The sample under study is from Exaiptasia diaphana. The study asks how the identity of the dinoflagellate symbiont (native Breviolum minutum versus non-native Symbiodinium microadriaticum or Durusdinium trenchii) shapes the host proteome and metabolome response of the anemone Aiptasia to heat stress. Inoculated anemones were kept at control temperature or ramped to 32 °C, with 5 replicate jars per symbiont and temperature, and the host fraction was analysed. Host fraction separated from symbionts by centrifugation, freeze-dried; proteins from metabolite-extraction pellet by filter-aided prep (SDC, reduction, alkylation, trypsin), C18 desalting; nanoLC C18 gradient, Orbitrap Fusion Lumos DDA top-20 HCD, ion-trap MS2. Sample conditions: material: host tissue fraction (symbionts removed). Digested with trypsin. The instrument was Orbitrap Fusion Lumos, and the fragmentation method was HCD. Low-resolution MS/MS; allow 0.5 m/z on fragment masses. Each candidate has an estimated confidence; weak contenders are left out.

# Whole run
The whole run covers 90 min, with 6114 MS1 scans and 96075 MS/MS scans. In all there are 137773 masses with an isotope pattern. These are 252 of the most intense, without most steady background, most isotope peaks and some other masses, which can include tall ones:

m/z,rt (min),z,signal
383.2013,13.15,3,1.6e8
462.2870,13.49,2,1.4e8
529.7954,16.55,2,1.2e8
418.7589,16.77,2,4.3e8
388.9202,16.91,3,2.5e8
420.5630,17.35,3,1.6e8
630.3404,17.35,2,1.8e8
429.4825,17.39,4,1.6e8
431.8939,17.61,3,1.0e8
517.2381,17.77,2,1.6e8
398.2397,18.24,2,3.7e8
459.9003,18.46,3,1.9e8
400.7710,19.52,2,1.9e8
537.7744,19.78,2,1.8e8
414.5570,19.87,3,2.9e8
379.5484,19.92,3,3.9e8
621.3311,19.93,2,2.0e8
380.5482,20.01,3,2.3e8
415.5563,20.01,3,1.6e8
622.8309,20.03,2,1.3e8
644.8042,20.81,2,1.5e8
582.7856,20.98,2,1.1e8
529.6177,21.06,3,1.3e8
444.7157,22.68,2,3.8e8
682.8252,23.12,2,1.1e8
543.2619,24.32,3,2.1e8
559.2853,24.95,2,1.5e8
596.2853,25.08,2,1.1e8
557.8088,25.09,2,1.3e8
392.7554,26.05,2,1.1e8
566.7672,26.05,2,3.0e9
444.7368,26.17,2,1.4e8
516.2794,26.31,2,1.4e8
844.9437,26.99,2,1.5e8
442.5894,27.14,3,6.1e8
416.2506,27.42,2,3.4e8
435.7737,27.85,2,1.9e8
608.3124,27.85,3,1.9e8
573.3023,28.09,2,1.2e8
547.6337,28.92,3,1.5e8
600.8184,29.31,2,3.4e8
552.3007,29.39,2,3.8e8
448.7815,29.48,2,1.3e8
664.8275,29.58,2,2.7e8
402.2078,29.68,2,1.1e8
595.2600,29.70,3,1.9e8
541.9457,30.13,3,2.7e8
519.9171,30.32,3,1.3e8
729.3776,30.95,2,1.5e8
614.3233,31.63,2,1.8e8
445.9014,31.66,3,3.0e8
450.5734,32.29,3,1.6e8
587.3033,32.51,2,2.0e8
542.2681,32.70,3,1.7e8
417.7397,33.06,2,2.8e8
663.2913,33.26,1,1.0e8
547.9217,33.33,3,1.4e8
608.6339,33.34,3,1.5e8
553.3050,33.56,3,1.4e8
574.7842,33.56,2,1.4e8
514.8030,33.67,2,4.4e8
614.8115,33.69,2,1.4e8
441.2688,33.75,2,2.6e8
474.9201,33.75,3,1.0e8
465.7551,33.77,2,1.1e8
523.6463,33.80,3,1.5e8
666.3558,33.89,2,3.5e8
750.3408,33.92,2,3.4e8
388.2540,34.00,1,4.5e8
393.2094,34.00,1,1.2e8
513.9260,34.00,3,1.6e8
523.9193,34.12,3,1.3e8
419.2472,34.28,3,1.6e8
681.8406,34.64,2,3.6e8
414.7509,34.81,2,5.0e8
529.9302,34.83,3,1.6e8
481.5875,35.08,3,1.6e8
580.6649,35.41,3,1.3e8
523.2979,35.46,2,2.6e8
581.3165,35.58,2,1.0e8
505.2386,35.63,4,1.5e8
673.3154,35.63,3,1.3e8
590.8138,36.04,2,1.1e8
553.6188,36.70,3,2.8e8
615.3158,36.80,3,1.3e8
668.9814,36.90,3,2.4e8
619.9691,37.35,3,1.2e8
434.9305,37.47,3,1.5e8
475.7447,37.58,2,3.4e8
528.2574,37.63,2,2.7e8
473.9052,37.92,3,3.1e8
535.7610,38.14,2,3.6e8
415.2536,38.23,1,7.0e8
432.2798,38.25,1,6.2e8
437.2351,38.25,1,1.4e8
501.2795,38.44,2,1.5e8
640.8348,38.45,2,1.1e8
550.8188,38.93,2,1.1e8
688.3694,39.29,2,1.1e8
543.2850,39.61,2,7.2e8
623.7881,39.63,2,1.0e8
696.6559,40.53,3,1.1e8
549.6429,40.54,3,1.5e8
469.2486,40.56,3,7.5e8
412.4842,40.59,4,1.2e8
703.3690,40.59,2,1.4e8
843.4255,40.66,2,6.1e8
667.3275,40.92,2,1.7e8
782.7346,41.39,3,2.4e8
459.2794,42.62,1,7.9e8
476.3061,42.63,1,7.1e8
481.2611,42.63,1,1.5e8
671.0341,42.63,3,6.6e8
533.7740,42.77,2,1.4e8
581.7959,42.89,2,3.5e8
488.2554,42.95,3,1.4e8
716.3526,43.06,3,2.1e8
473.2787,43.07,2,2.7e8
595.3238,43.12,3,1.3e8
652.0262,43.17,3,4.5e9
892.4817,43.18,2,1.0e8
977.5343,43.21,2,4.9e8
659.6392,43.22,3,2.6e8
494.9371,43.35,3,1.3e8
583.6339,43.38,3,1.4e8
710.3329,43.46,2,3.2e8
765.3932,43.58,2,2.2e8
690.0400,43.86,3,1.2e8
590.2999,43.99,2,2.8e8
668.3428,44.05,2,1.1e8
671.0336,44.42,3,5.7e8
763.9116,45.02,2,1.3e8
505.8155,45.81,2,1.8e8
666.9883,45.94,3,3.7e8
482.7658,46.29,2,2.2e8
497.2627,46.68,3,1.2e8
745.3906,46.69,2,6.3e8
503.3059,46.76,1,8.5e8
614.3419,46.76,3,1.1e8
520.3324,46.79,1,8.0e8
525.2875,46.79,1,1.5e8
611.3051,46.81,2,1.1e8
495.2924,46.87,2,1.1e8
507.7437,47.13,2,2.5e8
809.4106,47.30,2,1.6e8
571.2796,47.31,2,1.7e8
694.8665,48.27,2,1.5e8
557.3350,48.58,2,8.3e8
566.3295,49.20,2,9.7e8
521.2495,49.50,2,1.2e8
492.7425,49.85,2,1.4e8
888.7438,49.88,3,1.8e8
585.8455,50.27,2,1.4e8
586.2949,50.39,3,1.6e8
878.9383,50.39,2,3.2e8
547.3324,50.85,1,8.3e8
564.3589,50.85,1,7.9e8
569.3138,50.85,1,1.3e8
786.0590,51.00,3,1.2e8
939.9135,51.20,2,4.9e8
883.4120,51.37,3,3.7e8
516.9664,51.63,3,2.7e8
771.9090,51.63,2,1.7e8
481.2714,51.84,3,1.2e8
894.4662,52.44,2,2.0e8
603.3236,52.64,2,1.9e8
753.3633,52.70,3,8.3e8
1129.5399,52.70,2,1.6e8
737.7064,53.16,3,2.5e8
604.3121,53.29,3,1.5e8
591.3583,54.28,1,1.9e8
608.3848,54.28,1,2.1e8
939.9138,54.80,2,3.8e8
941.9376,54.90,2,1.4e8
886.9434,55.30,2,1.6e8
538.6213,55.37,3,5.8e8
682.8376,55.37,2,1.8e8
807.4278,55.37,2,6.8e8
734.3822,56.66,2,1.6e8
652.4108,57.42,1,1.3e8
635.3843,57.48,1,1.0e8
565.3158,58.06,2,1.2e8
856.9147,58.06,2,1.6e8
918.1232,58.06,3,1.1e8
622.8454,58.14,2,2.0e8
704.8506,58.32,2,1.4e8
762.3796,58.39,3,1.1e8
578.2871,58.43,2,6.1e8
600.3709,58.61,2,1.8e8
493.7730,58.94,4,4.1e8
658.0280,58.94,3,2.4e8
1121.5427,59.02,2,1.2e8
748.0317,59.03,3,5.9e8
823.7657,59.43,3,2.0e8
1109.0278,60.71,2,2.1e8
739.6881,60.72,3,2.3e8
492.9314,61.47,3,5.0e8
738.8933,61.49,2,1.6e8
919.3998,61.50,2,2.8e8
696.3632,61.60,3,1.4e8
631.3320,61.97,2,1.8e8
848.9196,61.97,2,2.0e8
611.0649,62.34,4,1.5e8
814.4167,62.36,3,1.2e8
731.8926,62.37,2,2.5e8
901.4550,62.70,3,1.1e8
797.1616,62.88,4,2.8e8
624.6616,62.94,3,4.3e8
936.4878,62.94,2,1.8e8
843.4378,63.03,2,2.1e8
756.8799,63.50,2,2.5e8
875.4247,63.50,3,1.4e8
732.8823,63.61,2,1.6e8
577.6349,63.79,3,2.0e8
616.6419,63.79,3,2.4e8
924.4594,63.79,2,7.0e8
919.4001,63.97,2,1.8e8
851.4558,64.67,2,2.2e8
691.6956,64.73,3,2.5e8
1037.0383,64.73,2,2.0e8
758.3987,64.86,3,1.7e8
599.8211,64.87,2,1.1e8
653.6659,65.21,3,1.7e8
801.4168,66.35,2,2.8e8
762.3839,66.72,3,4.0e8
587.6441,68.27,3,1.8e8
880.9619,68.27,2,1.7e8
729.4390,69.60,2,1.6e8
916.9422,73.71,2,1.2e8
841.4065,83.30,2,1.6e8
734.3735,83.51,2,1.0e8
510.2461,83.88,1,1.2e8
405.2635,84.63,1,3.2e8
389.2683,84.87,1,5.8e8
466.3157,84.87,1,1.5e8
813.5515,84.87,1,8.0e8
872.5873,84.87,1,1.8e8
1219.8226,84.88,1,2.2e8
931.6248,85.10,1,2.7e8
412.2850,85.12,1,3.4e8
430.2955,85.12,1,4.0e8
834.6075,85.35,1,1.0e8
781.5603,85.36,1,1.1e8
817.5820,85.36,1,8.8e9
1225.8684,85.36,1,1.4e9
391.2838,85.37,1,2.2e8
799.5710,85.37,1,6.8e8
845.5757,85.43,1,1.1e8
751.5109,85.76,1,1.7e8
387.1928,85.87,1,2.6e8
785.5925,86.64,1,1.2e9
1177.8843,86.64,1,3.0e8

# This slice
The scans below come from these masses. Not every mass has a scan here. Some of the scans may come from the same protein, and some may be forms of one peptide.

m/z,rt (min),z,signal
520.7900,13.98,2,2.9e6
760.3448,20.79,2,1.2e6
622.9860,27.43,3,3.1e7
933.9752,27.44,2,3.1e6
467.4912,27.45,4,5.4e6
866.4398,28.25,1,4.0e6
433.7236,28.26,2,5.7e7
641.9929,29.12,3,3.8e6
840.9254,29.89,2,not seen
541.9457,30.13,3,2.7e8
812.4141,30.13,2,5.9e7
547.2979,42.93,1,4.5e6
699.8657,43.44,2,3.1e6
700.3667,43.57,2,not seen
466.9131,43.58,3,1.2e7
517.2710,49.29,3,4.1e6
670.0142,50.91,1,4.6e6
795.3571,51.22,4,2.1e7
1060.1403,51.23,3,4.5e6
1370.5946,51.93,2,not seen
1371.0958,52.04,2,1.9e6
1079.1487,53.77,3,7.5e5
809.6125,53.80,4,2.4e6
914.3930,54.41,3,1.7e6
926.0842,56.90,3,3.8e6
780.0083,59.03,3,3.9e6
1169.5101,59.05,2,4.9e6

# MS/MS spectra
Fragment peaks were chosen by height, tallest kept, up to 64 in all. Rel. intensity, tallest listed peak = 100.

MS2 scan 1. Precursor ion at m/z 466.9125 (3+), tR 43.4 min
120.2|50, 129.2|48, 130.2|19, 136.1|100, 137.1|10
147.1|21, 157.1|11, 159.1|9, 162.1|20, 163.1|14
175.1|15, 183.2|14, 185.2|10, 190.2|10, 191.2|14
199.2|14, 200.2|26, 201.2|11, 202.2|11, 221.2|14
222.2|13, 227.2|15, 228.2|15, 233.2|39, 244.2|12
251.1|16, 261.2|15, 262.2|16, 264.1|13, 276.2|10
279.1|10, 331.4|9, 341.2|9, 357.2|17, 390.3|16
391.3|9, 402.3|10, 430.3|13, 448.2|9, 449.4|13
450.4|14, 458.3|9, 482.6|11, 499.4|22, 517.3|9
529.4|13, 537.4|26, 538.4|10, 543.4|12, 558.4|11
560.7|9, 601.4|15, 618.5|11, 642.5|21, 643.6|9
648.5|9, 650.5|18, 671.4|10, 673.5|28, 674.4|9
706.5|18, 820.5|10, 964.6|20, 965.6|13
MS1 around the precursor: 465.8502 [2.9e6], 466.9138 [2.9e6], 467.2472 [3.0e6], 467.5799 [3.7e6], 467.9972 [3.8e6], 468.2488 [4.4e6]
Interpretation: YDGVSNLLFKDK
Certainty: very strong, 99%
Protein: Transferrin-like domain-containing protein (A0A913YRB0)
Fragment matches: imm. Y = 136.1; imm. F = 120.2; y1-H2O = 129.2; y4 = 537.4; y1 = 147.1; y8 = 964.6; y5 = 650.5; y2 = 262.2; y3 = 390.3; b2-H2O = 261.2; y8 M+1 = 965.6; y2-H2O = 244.2; b2 = 279.1; y4 M+1 = 538.4

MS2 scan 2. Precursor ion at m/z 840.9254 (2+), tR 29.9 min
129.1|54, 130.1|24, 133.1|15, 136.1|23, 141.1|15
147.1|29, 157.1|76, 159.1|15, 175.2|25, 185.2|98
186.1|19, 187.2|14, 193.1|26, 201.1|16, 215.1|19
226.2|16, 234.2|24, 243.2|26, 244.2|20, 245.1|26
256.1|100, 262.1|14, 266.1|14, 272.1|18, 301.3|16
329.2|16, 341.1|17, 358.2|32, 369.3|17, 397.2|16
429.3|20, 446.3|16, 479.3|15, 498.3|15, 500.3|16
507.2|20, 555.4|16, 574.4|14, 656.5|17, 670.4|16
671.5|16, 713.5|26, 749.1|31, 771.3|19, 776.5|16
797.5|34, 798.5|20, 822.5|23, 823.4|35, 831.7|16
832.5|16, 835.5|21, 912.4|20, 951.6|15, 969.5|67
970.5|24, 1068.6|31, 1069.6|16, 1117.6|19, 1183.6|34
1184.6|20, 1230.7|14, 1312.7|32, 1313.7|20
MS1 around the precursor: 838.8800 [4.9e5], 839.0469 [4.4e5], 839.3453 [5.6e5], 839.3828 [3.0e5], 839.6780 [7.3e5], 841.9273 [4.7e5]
Interpretation: none found

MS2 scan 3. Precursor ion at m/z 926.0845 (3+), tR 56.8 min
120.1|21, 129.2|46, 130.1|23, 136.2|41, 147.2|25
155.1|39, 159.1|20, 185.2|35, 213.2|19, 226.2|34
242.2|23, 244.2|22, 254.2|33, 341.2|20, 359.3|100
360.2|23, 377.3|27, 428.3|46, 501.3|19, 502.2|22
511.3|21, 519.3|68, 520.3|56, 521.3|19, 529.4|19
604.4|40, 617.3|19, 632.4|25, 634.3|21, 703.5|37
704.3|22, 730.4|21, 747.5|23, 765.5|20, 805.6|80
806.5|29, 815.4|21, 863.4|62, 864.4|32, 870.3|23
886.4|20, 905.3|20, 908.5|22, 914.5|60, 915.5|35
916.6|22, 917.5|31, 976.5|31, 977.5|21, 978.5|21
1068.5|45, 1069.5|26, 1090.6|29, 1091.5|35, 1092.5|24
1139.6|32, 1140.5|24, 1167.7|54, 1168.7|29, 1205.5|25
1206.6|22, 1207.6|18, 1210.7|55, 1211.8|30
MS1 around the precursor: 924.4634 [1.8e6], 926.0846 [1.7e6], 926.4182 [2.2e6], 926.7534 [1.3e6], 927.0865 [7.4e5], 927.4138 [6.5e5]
Interpretation: YFKESC[+57.0215]VPGVPSGYDNLC[+57.0215]ALC[+57.0215]PDK
Certainty: very strong, 99%
Protein: Transferrin-like domain-containing protein (A0A913YRB0)
Fragment matches: y3 = 359.3; y14²⁺ = 805.6; y4 = 519.3; y7 = 863.4; b7 = 914.5; b10 = 1167.7; y1-H2O = 129.2; b9 = 1068.5; imm. Y = 136.2; y6 = 703.5; b7 M+1 = 915.5; y7 M+1 = 864.4; y8 = 976.5; b10 M+1 = 1168.7; y9 = 1090.6; b9 M+1 = 1069.5; y5 = 632.4; y10 = 1205.5; y1 = 147.2; y3 M+1 = 360.2; y4-NH3 = 502.2; y2-H2O = 244.2; y10 M+1 = 1206.6; b6 = 815.4; y8 M+1 = 977.5; imm. F = 120.1; y3-H2O = 341.2; a7 = 886.4; y4-H2O = 501.3

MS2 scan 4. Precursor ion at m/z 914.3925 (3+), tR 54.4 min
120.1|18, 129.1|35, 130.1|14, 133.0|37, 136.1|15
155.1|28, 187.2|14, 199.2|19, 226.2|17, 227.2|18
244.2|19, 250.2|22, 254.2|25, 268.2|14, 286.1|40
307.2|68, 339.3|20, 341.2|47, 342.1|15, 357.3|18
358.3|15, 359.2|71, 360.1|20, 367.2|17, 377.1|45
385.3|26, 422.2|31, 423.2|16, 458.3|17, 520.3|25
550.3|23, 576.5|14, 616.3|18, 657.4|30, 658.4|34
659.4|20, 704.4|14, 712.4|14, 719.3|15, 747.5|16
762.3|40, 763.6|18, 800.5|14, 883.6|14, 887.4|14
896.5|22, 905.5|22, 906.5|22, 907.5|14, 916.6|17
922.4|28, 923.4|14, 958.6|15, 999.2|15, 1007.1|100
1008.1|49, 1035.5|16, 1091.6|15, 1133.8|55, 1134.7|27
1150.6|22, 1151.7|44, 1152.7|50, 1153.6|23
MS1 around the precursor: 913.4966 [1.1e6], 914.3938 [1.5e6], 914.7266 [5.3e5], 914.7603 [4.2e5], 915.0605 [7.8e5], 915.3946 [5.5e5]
Interpretation: ESC[+57.0215]VPGVPSGYDNLC[+57.0215]ALC[+57.0215]PDKN[+0.9840]C[+57.0215]K
Certainty: strong, 90%
Protein: Transferrin-like domain-containing protein (A0A913YRB0)
Fragment matches: y17²⁺ = 1007.1; b3-H2O = 359.2; y2 = 307.2; y20²⁺ = 1133.8; b3 = 377.1; b21-H2O²⁺ = 1151.7; y6 = 762.3; y1-H2O = 129.1; y3 = 422.2; y7 = 922.4; y4 = 550.3; b3-H2O M+1 = 360.1; b2-H2O = 199.2; y12²⁺ = 747.5; y8 = 1035.5; imm. Y = 136.1; y16²⁺ = 958.6; y7 M+1 = 923.4

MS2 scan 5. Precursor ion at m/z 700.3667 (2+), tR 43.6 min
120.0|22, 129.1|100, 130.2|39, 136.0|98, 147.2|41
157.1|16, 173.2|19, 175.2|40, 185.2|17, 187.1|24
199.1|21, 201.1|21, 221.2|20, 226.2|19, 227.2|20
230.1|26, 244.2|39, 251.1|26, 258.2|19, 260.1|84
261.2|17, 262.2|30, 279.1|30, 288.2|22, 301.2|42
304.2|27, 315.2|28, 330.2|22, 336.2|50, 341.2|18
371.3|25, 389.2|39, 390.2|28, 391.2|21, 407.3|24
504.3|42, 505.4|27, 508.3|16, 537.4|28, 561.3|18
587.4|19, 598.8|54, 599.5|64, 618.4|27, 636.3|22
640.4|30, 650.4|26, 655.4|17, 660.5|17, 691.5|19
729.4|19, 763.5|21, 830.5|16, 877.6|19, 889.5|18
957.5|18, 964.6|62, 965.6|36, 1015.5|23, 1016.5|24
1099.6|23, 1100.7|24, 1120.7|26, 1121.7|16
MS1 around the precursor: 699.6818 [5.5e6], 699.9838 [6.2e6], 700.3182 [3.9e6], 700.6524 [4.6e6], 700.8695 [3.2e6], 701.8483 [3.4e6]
Interpretation: YDGVSNLLFKDK isolated at M+1
Certainty: very strong, 99%
Protein: Transferrin-like domain-containing protein (A0A913YRB0)
Fragment matches: y1-H2O = 129.1; y8 = 964.6; b3 = 336.2; b5-H2O = 504.3; y1 = 147.2; y8 M+1 = 965.6; b2 = 279.1; y2 = 262.2; y4 = 537.4; a2 = 251.1; y5 = 650.4; y10 = 1120.7; a4 = 407.3; imm. F = 120.0; b6 = 636.3; y6 = 763.5; y7 = 877.6; y10 M+1 = 1121.7

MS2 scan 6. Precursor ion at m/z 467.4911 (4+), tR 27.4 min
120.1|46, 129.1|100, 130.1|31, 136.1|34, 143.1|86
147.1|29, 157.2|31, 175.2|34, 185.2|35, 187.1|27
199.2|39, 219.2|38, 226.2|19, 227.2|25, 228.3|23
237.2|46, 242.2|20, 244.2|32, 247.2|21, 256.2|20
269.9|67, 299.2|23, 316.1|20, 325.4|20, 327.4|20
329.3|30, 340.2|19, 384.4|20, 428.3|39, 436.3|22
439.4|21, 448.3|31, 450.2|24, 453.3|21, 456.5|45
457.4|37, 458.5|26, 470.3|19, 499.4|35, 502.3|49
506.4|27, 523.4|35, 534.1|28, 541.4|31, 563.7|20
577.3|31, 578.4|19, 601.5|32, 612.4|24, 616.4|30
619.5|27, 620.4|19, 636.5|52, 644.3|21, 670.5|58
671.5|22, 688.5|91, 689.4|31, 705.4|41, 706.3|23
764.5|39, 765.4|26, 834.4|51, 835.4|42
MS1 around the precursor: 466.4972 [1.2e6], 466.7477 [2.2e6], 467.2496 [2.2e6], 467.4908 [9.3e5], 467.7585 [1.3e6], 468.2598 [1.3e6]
Interpretation: DKAIALEDVGDKNTYSK
Certainty: very strong, 99%
Protein: Transferrin-like domain-containing protein (A0A913YRB0)
Fragment matches: y1-H2O = 129.1; b4 = 428.3; b5 = 499.4; imm. Y = 136.1; b2 = 244.2; y1 = 147.1; y9²⁺ = 506.4; b12-H2O²⁺ or y11-H2O²⁺ = 619.5; b2-NH3 = 227.2; y5 or b6 = 612.4; y10²⁺ = 563.7; b2-H2O = 226.2

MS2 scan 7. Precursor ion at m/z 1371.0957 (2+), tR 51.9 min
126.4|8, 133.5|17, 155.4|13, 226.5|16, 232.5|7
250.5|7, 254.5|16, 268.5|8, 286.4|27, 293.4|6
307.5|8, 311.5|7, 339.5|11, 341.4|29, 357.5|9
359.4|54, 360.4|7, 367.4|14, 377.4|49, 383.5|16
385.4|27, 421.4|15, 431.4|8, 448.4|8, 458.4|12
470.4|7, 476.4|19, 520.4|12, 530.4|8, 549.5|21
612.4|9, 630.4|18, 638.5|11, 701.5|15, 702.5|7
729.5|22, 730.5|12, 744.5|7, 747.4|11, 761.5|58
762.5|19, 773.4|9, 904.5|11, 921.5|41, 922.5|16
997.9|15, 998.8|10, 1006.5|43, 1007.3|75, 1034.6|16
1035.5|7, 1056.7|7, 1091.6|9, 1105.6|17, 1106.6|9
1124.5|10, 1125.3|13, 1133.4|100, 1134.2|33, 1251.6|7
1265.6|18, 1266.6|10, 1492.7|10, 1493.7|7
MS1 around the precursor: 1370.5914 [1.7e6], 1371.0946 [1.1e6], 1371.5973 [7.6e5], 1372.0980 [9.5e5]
Interpretation: ESC[+57.0215]VPGVPSGYDNLC[+57.0215]ALC[+57.0215]PDKNC[+57.0215]K isolated at M+1
Certainty: very strong, 99%
Protein: Transferrin-like domain-containing protein (A0A913YRB0)
Fragment matches: y20²⁺ = 1133.4; y6 = 761.5; b3 = 377.4; y17²⁺ = 1006.5; y7 = 921.5; b7 = 729.5; y4 = 549.5; y6 M+1 = 762.5; b4 = 476.4; y10 = 1265.6; b6 = 630.4; y9 = 1105.6; y7 M+1 = 922.5; y8 = 1034.6; y3 = 421.4; a7 = 701.5; b7 M+1 = 730.5; b4-H2O = 458.4; y7-NH3 = 904.5; y12 = 1492.7; y10 M+1 = 1266.6; b6-H2O = 612.4; y9 M+1 = 1106.6; a4 = 448.4; y12 M+1 = 1493.7; y8 M+1 = 1035.5; y6-NH3 = 744.5

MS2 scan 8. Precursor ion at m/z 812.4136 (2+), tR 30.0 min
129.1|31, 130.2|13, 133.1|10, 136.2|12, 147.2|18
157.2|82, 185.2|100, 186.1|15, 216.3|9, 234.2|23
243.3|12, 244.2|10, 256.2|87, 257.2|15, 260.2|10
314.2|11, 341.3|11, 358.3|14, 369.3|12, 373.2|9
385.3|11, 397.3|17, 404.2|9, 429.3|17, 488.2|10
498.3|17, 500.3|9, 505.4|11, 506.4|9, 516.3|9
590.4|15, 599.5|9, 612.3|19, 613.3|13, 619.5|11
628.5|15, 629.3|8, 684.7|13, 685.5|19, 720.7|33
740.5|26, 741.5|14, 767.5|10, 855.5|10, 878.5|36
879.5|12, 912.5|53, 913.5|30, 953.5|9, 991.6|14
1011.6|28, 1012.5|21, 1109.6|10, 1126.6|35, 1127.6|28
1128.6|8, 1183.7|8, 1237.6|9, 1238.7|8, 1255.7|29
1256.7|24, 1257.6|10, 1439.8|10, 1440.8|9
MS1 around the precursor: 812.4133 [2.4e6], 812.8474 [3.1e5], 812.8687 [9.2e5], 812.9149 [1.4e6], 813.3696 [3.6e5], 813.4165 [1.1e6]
Compared with scan 6, this peptide measures about 243.12 Da lighter. The peaks in common include that scan's y1. Shifted by that mass: scan 6's b4 to 185.2 (b2 here), b5 to 256.2 (b3 here).
Interpretation: AIALEDVGDKNTYSK
Certainty: very strong, 99%
Protein: Transferrin-like domain-containing protein (A0A913YRB0)
Fragment matches: b2 = 185.2; b3 = 256.2; a2 = 157.2; y8 = 912.5; y10 = 1126.6; y13²⁺ = 720.7; y1-H2O = 129.1; y8 M+1 = 913.5; y11 = 1255.7; y10 M+1 = 1127.6; y9 = 1011.6; y6 = 740.5; y11 M+1 = 1256.7; y2 = 234.2; y5 = 612.3; y1 = 147.2; y3 = 397.3; y4 or b5 = 498.3; y11²⁺ = 628.5; y6 M+1 = 741.5; b6 = 613.3; imm. Y = 136.2; b4 = 369.3; a4 = 341.3; b11-NH3 or y10-NH3 = 1109.6; y7 = 855.5; y13 = 1439.8; y11-H2O = 1237.6; y13 M+1 = 1440.8; y11-H2O M+1 = 1238.7

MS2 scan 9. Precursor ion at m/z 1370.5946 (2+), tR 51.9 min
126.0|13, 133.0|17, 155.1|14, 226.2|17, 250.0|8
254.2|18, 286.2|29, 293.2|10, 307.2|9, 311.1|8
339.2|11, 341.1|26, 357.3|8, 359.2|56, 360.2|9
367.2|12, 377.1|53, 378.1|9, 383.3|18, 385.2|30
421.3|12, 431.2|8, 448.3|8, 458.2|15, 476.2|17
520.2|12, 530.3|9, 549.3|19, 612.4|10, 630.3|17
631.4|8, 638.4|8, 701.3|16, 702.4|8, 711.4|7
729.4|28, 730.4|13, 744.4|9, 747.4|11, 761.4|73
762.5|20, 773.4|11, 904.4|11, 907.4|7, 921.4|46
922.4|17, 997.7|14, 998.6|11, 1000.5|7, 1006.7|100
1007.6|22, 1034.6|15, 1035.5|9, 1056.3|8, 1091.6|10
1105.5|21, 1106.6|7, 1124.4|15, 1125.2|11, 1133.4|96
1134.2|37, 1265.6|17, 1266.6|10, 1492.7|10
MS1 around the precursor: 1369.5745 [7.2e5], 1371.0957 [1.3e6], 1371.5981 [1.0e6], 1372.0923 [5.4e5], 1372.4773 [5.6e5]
Relative to scan 4, this peptide measures about 0.98 Da lighter. Shared peaks include scan 4's b3, y2 and y17²⁺.
Interpretation: ESC[+57.0215]VPGVPSGYDNLC[+57.0215]ALC[+57.0215]PDKNC[+57.0215]K
Certainty: very strong, 99%
Protein: Transferrin-like domain-containing protein (A0A913YRB0)
Fragment matches: y17²⁺ = 1006.7; y20²⁺ or b11 = 1133.4; y6 = 761.4; b3-H2O = 359.2; b3 = 377.1; y7 = 921.4; b7 = 729.4; y9 = 1105.5; y6 M+1 = 762.5; y4 = 549.3; y7 M+1 = 922.4; b6 = 630.3; y10 = 1265.6; b4 = 476.2; a7 = 701.3; y8 = 1034.6; b4-H2O = 458.2; b7 M+1 = 730.4; y3 = 421.3; y7-NH3 = 904.4; b6-H2O = 612.4; y12 = 1492.7; y10 M+1 = 1266.6; y2 = 307.2; y8 M+1 = 1035.5; b3-H2O M+1 = 360.2; y6-NH3 = 744.4; b3 M+1 = 378.1; b6 M+1 = 631.4; a4 = 448.3; y9 M+1 = 1106.6; b7-H2O = 711.4

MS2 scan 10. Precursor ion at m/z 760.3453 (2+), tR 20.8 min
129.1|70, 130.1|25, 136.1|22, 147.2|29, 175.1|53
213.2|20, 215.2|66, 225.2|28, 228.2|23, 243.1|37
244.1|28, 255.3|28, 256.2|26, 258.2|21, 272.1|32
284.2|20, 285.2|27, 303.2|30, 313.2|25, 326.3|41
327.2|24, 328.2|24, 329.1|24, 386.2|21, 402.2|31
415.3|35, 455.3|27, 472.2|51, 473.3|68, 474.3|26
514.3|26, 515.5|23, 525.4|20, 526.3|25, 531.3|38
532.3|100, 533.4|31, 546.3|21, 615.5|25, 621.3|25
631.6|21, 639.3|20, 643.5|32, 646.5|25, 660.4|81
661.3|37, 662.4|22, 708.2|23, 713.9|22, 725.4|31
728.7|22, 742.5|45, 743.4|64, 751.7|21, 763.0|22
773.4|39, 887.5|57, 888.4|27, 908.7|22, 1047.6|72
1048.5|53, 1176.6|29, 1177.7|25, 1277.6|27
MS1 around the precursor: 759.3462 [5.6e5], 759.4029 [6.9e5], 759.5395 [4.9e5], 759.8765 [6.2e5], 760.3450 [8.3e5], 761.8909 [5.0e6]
Interpretation: ELTEC[+57.0215]NINNEQR
Certainty: very strong, 99%
Protein: Peptidase S1 domain-containing protein (A0A913XGS0)
Fragment matches: y5 = 660.4; y8 = 1047.6; b4 = 473.3; a2 = 215.2; y7 = 887.5; y1 = 175.1; y8 M+1 = 1048.5; b3-H2O = 326.3; y6 = 773.4; b2 = 243.1; y5 M+1 = 661.3; y3-NH3 = 415.3; y2 = 303.2; y9 = 1176.6; b2-H2O = 225.2; y10 = 1277.6; y7 M+1 = 888.4; y2-H2O = 285.2; b4-H2O = 455.3; b4 M+1 = 474.3; y9 M+1 = 1177.7; y4 = 546.3; precursor-H2O²⁺ = 751.7; y10²⁺ = 639.3

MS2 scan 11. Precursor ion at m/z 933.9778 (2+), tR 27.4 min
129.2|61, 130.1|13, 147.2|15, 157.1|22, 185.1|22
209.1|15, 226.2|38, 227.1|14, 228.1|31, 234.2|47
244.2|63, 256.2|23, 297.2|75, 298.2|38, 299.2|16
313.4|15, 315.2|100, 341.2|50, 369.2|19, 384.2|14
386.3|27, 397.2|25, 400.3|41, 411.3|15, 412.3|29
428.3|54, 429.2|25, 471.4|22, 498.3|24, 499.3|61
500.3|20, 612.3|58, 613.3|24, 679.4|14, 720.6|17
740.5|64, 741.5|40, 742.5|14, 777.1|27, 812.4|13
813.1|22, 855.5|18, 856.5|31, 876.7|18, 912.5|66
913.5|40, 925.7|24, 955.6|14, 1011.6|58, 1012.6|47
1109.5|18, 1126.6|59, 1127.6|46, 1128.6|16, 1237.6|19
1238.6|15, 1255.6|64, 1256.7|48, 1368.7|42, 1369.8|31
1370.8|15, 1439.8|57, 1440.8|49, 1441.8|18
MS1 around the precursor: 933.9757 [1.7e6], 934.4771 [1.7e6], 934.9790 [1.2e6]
The same neutral mass as scan 6, in a different charge state and at about the same time. Recurring here: scan 6's b2, b4, b5 and y1.
Interpretation: DKAIALEDVGDKNTYSK
Certainty: very strong, 99%
Protein: Transferrin-like domain-containing protein (A0A913YRB0)
Fragment matches: b3 = 315.2; b3-H2O = 297.2; y8 = 912.5; y11 = 1255.6; y6 = 740.5; b2 = 244.2; b5 = 499.3; y1-H2O = 129.2; y10 = 1126.6; y5 = 612.3; y9 = 1011.6; y13 = 1439.8; b4 = 428.3; y13 M+1 = 1440.8; y11 M+1 = 1256.7; y2 = 234.2; y12 = 1368.7; a4 = 400.3; y8 M+1 = 913.5; b2-H2O = 226.2; b8 = 856.5; y14²⁺ = 777.1; y3 = 397.2; y5 M+1 = 613.3; y4 = 498.3; a5 = 471.4; b5 M+1 = 500.3; y11-H2O = 1237.6; y16²⁺ = 876.7; y7 = 855.5; b11-H2O or y10-NH3 = 1109.5; y13²⁺ = 720.6; b4-NH3 = 411.3; y1 = 147.2; b9 = 955.6; y15²⁺ = 812.4

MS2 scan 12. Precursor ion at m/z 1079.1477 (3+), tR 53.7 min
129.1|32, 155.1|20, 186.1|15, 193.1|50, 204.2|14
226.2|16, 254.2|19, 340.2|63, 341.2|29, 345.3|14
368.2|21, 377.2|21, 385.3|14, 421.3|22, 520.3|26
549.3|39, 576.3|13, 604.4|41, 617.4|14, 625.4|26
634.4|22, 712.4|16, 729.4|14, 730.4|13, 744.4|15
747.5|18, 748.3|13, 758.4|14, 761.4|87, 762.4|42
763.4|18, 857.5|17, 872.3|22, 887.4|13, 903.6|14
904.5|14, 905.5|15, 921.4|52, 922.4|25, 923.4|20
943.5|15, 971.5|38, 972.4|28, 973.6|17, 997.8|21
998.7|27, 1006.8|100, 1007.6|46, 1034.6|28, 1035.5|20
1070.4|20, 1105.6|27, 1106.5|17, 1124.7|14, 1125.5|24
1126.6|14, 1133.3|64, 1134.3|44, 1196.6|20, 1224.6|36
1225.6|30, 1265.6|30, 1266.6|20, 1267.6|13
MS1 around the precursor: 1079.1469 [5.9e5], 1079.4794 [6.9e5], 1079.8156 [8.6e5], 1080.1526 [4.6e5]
Relative to scan 9, the neutral mass is about 495.25 Da heavier. The peaks in common include that scan's y3, y4, y6, y7, y8, y9, y10 and y17²⁺. Moved by the same mass: that scan's b4 to 971.5 (b7 here), b6 to 1125.5 (b9 here), b7 to 1224.6 (b10 here).
Interpretation: [+57.0215]-YFKESC[+57.0215]VPGVPSGYDNLC[+57.0215]ALC[+57.0215]PDKNC[+57.0215]K
Certainty: moderate, 65%
Protein: Transferrin-like domain-containing protein (A0A913YRB0), if the peptide is right
Fragment matches: y17²⁺ = 1006.8; y6 = 761.4; y20²⁺ = 1133.3; a2 = 340.2; y7 = 921.4; a1 = 193.1; y6 M+1 = 762.4; y4 = 549.3; b7 = 971.5; b10 = 1224.6; y1-H2O = 129.1; b10 M+1 = 1225.6; y10 = 1265.6; b7 M+1 = 972.4; y8 = 1034.6; y9 = 1105.6; b4 = 625.4; y7 M+1 = 922.4; b9 = 1125.5; y3 = 421.3; b6 or b15²⁺ = 872.3; b2 = 368.2; y10 M+1 = 1266.6; a10 = 1196.6; y8 M+1 = 1035.5; y9 M+1 = 1106.5; b5 = 712.4; y15-H2O²⁺ = 905.5; a7 = 943.5; y6-NH3 = 744.4; b9 M+1 = 1126.6

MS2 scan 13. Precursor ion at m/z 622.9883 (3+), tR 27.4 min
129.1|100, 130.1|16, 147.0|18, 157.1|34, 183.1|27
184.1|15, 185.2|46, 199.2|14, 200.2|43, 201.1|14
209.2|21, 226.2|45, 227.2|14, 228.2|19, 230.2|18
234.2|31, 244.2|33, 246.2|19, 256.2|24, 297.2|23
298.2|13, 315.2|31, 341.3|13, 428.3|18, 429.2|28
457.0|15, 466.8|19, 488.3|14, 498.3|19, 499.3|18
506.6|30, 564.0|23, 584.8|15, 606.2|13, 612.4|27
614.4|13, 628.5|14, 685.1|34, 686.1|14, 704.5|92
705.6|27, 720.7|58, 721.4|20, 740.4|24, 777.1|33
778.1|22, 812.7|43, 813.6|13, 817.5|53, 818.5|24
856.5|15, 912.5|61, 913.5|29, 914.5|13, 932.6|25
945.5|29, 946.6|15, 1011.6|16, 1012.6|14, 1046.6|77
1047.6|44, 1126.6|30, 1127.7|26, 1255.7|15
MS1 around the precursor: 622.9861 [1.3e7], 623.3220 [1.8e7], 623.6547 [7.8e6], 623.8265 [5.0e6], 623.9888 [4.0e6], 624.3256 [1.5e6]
Same neutral mass as scan 11, at another charge and at about the same time. Shared peaks include scan 11's y4, y6, y8, y9, y10, y13²⁺, y14²⁺ and y15²⁺.
Interpretation: DKAIALEDVGDKNTYSK
Certainty: very strong, 99%
Protein: Transferrin-like domain-containing protein (A0A913YRB0)
Fragment matches: y1-H2O = 129.1; y8 = 912.5; y13²⁺ = 720.7; b15²⁺ = 817.5; b2-H2O = 226.2; y15²⁺ = 812.7; y12²⁺ = 685.1; b2 = 244.2; y14²⁺ = 777.1; b3 = 315.2; y2 = 234.2; y9²⁺ or b10²⁺ = 506.6; y10 = 1126.6; y8 M+1 = 913.5; y5 or b6 = 612.4; y10 M+1 = 1127.7; y6 = 740.4; y10²⁺ = 564.0; b3-H2O = 297.2; y4 = 498.3; b4 = 428.3; y1 = 147.0; y9 = 1011.6; b8 = 856.5; y8²⁺ or y12³⁺ = 457.0; y11 or b12 = 1255.7; y16³⁺ = 584.8; y11²⁺ or b12²⁺ = 628.5; y3²⁺ = 199.2

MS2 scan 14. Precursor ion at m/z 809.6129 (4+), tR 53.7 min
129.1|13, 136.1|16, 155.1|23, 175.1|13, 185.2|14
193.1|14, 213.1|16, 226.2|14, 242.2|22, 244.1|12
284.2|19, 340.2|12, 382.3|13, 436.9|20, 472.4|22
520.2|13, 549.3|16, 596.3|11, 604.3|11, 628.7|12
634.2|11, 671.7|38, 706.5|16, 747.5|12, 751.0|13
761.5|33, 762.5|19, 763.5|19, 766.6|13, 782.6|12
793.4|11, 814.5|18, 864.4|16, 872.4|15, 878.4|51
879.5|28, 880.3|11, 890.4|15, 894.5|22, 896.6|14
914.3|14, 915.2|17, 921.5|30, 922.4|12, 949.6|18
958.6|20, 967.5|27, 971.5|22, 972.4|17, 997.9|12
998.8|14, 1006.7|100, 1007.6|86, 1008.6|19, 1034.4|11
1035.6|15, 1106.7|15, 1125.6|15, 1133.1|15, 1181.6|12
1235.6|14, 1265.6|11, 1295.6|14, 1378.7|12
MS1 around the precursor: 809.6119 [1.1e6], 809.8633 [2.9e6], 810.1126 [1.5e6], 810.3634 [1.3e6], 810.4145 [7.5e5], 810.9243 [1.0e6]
Interpretation: none found

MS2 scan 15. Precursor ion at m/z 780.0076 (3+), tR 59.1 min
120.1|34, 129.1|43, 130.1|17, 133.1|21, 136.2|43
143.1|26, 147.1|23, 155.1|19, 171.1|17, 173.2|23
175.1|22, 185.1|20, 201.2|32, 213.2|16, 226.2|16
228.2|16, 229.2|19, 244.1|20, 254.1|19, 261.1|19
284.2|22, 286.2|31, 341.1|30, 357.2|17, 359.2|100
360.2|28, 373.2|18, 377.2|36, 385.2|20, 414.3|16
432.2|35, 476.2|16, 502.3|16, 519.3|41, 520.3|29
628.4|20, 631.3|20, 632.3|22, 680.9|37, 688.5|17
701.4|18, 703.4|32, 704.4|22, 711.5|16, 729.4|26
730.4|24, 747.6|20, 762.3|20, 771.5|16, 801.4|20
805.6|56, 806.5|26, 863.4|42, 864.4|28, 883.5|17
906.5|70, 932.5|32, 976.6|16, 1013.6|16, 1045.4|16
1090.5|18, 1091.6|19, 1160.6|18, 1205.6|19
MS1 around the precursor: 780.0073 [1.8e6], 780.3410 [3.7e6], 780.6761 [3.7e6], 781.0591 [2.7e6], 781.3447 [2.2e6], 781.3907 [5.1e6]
Relative to scan 9, this peptide measures about 402.17 Da lighter. Shared peaks include scan 9's b3 and b4. Shifted by that mass: that scan's y4 to 147.1 (y1 here), y6 to 359.2 (y3 here), y7 to 519.3 (y4 here), y8 to 632.3 (y5 here), y9 to 703.4 (y6 here).
Interpretation: ESC[+57.0215]VPGVPSGYDNLC[+57.0215]ALC[+57.0215]PDK
Certainty: very strong, 99%
Protein: Transferrin-like domain-containing protein (A0A913YRB0)
Fragment matches: y3 = 359.2; y14²⁺ = 805.6; imm. Y = 136.2; y1-H2O = 129.1; y7 = 863.4; y4 = 519.3; b3 = 377.2; y7²⁺ = 432.2; y6 = 703.4; y3 M+1 = 360.2; y7 M+1 = 864.4; b7 or b14-H2O²⁺ = 729.4; y1 = 147.1; y5 = 632.3; y10 = 1205.6; y9 = 1090.5; y16²⁺ = 883.5; y8 = 976.6; b4 = 476.2

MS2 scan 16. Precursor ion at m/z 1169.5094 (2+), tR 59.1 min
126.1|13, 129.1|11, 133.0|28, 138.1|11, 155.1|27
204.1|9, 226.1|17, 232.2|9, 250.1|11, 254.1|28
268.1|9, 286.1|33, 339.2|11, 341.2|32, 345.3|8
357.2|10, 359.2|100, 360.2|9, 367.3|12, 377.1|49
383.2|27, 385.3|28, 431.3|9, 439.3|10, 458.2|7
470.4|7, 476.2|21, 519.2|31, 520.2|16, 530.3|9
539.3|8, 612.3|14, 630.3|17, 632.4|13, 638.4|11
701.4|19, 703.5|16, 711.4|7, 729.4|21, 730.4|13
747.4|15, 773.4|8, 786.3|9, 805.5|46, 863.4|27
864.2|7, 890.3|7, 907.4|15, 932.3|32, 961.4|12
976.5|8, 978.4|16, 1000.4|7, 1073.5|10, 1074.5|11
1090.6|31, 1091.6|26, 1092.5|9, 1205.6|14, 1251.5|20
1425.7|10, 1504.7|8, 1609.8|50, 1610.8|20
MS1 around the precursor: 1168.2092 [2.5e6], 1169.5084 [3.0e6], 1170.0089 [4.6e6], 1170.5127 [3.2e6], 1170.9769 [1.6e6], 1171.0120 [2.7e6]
The same neutral mass as scan 15, at another charge and at about the same time. The peaks in common include that scan's y4, y5, y6, y7, y8, y9, y10 and y14²⁺.
Interpretation: ESC[+57.0215]VPGVPSGYDNLC[+57.0215]ALC[+57.0215]PDK
Certainty: very strong, 99%
Protein: Transferrin-like domain-containing protein (A0A913YRB0)
Fragment matches: y3 = 359.2; y14 = 1609.8; b3 = 377.1; y14²⁺ = 805.5; y17²⁺ = 932.3; y3-H2O = 341.2; y9 = 1090.6; y4 = 519.2; y7 = 863.4; y9 M+1 = 1091.6; b7 = 729.4; b4 = 476.2; y14 M+1 = 1610.8; a7 = 701.4; b6 = 630.3; y6 = 703.5; y10 = 1205.6; b6-H2O = 612.3; y5 = 632.4; b7 M+1 = 730.4; y1-H2O = 129.1; y12 = 1425.7; y9-NH3 = 1073.5; y3 M+1 = 360.2; y8 = 976.5; b4-H2O = 458.2; b7-H2O = 711.4; y7 M+1 = 864.2

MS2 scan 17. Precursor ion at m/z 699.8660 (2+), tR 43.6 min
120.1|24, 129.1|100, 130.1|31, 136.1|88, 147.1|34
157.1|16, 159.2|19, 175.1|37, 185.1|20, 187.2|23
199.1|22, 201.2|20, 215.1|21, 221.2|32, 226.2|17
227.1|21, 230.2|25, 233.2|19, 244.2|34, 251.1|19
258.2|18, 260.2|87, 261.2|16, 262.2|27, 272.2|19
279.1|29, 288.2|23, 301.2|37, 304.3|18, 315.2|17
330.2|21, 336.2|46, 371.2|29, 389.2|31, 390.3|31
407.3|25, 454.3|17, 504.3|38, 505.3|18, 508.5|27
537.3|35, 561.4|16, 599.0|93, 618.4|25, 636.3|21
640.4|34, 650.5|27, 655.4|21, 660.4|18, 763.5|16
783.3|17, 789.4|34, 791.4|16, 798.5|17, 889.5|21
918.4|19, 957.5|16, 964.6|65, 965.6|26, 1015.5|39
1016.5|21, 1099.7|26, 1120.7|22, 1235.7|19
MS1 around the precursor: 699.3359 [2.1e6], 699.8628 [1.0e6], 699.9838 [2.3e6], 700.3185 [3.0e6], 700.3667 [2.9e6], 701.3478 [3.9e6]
The same neutral mass as scan 1, in a different charge state and at about the same time. Shared peaks include scan 1's b2, y1, y2, y3, y4, y5 and y8.
Interpretation: YDGVSNLLFKDK
Certainty: very strong, 99%
Protein: Transferrin-like domain-containing protein (A0A913YRB0)
Fragment matches: y1-H2O = 129.1; y8 = 964.6; b3 = 336.2; b5-H2O = 504.3; y4 = 537.3; y1 = 147.1; y2-H2O = 244.2; y3 = 390.3; b2 = 279.1; y2 = 262.2; y5 = 650.5; y8 M+1 = 965.6; a4 = 407.3; imm. F = 120.1; y10 = 1120.7; b6 = 636.3; a2 = 251.1; y11 = 1235.7; y6 = 763.5

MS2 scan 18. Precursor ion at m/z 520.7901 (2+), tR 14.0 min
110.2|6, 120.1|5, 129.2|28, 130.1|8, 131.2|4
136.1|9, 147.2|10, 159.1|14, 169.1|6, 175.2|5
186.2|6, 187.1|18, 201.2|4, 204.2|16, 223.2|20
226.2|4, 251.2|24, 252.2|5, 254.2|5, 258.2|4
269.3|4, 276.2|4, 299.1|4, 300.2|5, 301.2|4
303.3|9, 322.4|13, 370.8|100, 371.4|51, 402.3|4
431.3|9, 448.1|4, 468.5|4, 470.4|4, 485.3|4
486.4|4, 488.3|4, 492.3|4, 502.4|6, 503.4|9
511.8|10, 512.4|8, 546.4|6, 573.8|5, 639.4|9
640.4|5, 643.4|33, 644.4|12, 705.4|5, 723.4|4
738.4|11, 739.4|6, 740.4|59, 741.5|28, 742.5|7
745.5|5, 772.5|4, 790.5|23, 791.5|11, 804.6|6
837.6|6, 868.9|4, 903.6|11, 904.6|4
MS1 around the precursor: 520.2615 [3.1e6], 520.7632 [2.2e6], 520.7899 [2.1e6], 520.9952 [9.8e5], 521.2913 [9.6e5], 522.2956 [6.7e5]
Interpretation: HLTTGEVVGK
Certainty: strong, 95%
Protein: Transferrin-like domain-containing protein (A0A913YRB0)
Fragment matches: y1-H2O = 129.2; b2 = 251.2; y8 = 790.5; a2 = 223.2; y2-NH3 = 187.1; y2 = 204.2; y8 M+1 = 791.5; y9 = 903.6; b7 = 738.4; precursor-H2O²⁺ = 511.8; y1 = 147.2; y3 = 303.3; b6 = 639.4; b7 M+1 = 739.4; b8 = 837.6; y2-H2O = 186.2; y9 M+1 = 904.6; y4 = 402.3; b5-H2O = 492.3; y8-H2O = 772.5

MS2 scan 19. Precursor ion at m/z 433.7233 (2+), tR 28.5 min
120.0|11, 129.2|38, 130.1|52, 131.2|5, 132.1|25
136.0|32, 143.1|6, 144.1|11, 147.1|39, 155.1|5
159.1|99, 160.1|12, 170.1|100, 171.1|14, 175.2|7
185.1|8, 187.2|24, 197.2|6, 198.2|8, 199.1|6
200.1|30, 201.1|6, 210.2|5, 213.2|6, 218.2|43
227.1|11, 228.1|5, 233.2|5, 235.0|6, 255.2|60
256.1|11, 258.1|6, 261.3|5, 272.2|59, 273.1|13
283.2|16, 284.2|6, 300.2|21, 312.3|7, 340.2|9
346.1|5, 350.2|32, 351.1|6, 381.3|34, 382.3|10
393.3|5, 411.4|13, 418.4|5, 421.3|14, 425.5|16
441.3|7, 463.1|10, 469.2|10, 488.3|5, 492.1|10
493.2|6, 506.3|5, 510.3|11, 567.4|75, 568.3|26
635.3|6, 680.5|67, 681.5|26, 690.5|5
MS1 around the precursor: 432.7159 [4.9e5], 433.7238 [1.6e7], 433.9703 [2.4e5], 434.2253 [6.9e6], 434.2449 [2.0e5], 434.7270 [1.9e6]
Interpretation: WLGEYAK
Certainty: very strong, 99%
Protein: Transferrin-like domain-containing protein (A0A913YRB0)
Fragment matches: y5 = 567.4; y6 = 680.5; a2 = 272.2; y2 = 218.2; y1 = 147.1; y1-H2O = 129.2; y3 = 381.3; imm. Y = 136.0; y2-H2O = 200.1; y5 M+1 = 568.3; y6 M+1 = 681.5; b2 = 300.2; y4 = 510.3; y3 M+1 = 382.3

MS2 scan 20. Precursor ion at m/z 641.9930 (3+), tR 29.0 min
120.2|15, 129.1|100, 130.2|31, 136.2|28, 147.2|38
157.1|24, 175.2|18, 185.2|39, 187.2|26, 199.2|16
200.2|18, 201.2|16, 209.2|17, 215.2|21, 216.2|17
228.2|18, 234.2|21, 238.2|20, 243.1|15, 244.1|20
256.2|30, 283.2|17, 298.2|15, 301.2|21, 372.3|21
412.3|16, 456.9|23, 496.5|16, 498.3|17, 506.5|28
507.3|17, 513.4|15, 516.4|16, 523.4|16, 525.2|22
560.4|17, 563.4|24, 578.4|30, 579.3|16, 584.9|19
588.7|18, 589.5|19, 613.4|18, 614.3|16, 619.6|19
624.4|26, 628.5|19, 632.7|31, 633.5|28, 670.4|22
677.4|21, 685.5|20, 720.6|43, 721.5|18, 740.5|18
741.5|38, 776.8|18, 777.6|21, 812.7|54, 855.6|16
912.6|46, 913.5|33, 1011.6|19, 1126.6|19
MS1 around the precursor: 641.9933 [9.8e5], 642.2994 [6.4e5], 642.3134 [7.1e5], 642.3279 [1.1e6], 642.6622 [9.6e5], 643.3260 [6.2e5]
Against scan 13, the neutral mass is about 57.01 Da heavier. The peaks in common include scan 13's y4, y6, y8, y9, y10, y13²⁺, y14²⁺ and y15²⁺. Shifted by that mass: that scan's b2 to 301.2, b3 to 372.3.
Interpretation: [+57.0215]-DKAIALEDVGDKNTYSK
Certainty: weak, 60%
Other possibilities: D[+57.0215]KAIALEDVGDKNTYSK - very weak, 10%
Protein: Transferrin-like domain-containing protein (A0A913YRB0), if the peptide is right
Fragment matches (top candidate): y1-H2O = 129.1; y15²⁺ = 812.7; y8 = 912.6; y13²⁺ = 720.6; y1 = 147.2; y9²⁺ = 506.5; imm. Y = 136.2; y8²⁺ = 456.9; b2 = 301.2; y2 = 234.2; b3 = 372.3; y9 = 1011.6; y11²⁺ = 628.5; y10 = 1126.6; y14²⁺ = 776.8; y6 = 740.5; y4 = 498.3; b2-H2O = 283.2; y3²⁺ = 199.2; b4²⁺ = 243.1

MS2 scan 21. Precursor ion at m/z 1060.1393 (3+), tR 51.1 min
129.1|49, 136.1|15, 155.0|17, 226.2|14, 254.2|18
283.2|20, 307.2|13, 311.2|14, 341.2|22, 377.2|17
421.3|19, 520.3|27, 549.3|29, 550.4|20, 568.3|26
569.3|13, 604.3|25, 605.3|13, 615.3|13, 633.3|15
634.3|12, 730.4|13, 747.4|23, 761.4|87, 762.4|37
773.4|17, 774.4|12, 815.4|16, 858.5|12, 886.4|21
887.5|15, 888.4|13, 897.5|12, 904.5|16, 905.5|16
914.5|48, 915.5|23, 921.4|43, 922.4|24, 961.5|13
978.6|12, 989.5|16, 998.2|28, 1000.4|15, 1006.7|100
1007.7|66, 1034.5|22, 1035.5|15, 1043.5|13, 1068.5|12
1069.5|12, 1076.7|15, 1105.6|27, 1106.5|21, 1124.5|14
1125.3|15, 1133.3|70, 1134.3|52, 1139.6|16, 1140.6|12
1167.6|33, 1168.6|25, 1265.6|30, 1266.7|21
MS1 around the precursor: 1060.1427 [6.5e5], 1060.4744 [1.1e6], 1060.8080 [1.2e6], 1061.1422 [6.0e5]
Relative to scan 3, the neutral mass is about 402.16 Da heavier. Recurring here: that scan's b6, b9 and b10. Shifted by that mass: scan 3's y1 to 549.3 (y4 here), y3 to 761.4 (y6 here), y4 to 921.4 (y7 here), y5 to 1034.5 (y8 here), y6 to 1105.6 (y9 here).
Interpretation: YFKESC[+57.0215]VPGVPSGYDNLC[+57.0215]ALC[+57.0215]PDKNC[+57.0215]K
Certainty: very strong, 99%
Protein: Transferrin-like domain-containing protein (A0A913YRB0)
Fragment matches: y17²⁺ = 1006.7; y6 = 761.4; y20²⁺ = 1133.3; y1-H2O = 129.1; y15²⁺ or b7 = 914.5; y7 = 921.4; y6 M+1 = 762.4; b10 = 1167.6; y10 = 1265.6; y4 = 549.3; y9 = 1105.6; b4 = 568.3; b10 M+1 = 1168.6; y7 M+1 = 922.4; y8 = 1034.5; y10 M+1 = 1266.7; y9 M+1 = 1106.5; a2 = 283.2; y3 = 421.3; b6 = 815.4; a10 = 1139.6; imm. Y = 136.1; y8 M+1 = 1035.5; b2 = 311.2; b4 M+1 = 569.3; y2 = 307.2; b9 = 1068.5

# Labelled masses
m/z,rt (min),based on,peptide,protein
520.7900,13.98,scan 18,HLTTGEVVGK,Transferrin-like domain-containing protein (A0A913YRB0)
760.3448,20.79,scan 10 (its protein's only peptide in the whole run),ELTEC[+57.0215]NINNEQR,Peptidase S1 domain-containing protein (A0A913XGS0) (rests on one peptide)
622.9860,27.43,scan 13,DKAIALEDVGDKNTYSK,Transferrin-like domain-containing protein (A0A913YRB0)
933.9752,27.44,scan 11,DKAIALEDVGDKNTYSK,Transferrin-like domain-containing protein (A0A913YRB0)
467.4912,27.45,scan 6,DKAIALEDVGDKNTYSK,Transferrin-like domain-containing protein (A0A913YRB0)
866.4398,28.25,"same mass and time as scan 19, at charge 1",WLGEYAK,Transferrin-like domain-containing protein (A0A913YRB0)
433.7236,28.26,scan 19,WLGEYAK,Transferrin-like domain-containing protein (A0A913YRB0)
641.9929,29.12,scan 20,[+57.0215]-DKAIALEDVGDKNTYSK (uncertain),"Transferrin-like domain-containing protein (A0A913YRB0), if the peptide is right"
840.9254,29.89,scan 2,not assigned,-
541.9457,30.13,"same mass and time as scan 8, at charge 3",AIALEDVGDKNTYSK,Transferrin-like domain-containing protein (A0A913YRB0)
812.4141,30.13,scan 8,AIALEDVGDKNTYSK,Transferrin-like domain-containing protein (A0A913YRB0)
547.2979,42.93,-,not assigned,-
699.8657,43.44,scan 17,YDGVSNLLFKDK,Transferrin-like domain-containing protein (A0A913YRB0)
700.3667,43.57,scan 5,YDGVSNLLFKDK isolated at M+1,Transferrin-like domain-containing protein (A0A913YRB0)
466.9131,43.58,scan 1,YDGVSNLLFKDK,Transferrin-like domain-containing protein (A0A913YRB0)
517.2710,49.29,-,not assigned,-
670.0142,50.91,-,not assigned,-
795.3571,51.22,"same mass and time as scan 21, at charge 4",YFKESC[+57.0215]VPGVPSGYDNLC[+57.0215]ALC[+57.0215]PDKNC[+57.0215]K,Transferrin-like domain-containing protein (A0A913YRB0)
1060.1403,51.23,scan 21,YFKESC[+57.0215]VPGVPSGYDNLC[+57.0215]ALC[+57.0215]PDKNC[+57.0215]K,Transferrin-like domain-containing protein (A0A913YRB0)
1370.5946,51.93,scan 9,ESC[+57.0215]VPGVPSGYDNLC[+57.0215]ALC[+57.0215]PDKNC[+57.0215]K,Transferrin-like domain-containing protein (A0A913YRB0)
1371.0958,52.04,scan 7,ESC[+57.0215]VPGVPSGYDNLC[+57.0215]ALC[+57.0215]PDKNC[+57.0215]K isolated at M+1,Transferrin-like domain-containing protein (A0A913YRB0)
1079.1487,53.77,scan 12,[+57.0215]-YFKESC[+57.0215]VPGVPSGYDNLC[+57.0215]ALC[+57.0215]PDKNC[+57.0215]K (uncertain),"Transferrin-like domain-containing protein (A0A913YRB0), if the peptide is right"
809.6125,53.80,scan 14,not assigned,-
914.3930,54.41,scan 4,ESC[+57.0215]VPGVPSGYDNLC[+57.0215]ALC[+57.0215]PDKN[+0.9840]C[+57.0215]K,Transferrin-like domain-containing protein (A0A913YRB0)
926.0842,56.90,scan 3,YFKESC[+57.0215]VPGVPSGYDNLC[+57.0215]ALC[+57.0215]PDK,Transferrin-like domain-containing protein (A0A913YRB0)
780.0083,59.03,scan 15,ESC[+57.0215]VPGVPSGYDNLC[+57.0215]ALC[+57.0215]PDK,Transferrin-like domain-containing protein (A0A913YRB0)
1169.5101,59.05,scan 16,ESC[+57.0215]VPGVPSGYDNLC[+57.0215]ALC[+57.0215]PDK,Transferrin-like domain-containing protein (A0A913YRB0)

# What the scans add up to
- Scans 1, 3, 4, 5, 6, 7, 8, 9, 11, 13, 15, 16, 17, 18, 19 and 21: 9 peptides of Transferrin-like domain-containing protein (A0A913YRB0). These scans cover residues 565-591, 619-628 and 701-734 of its 773 residues. Scans 12 and 20 may belong here too.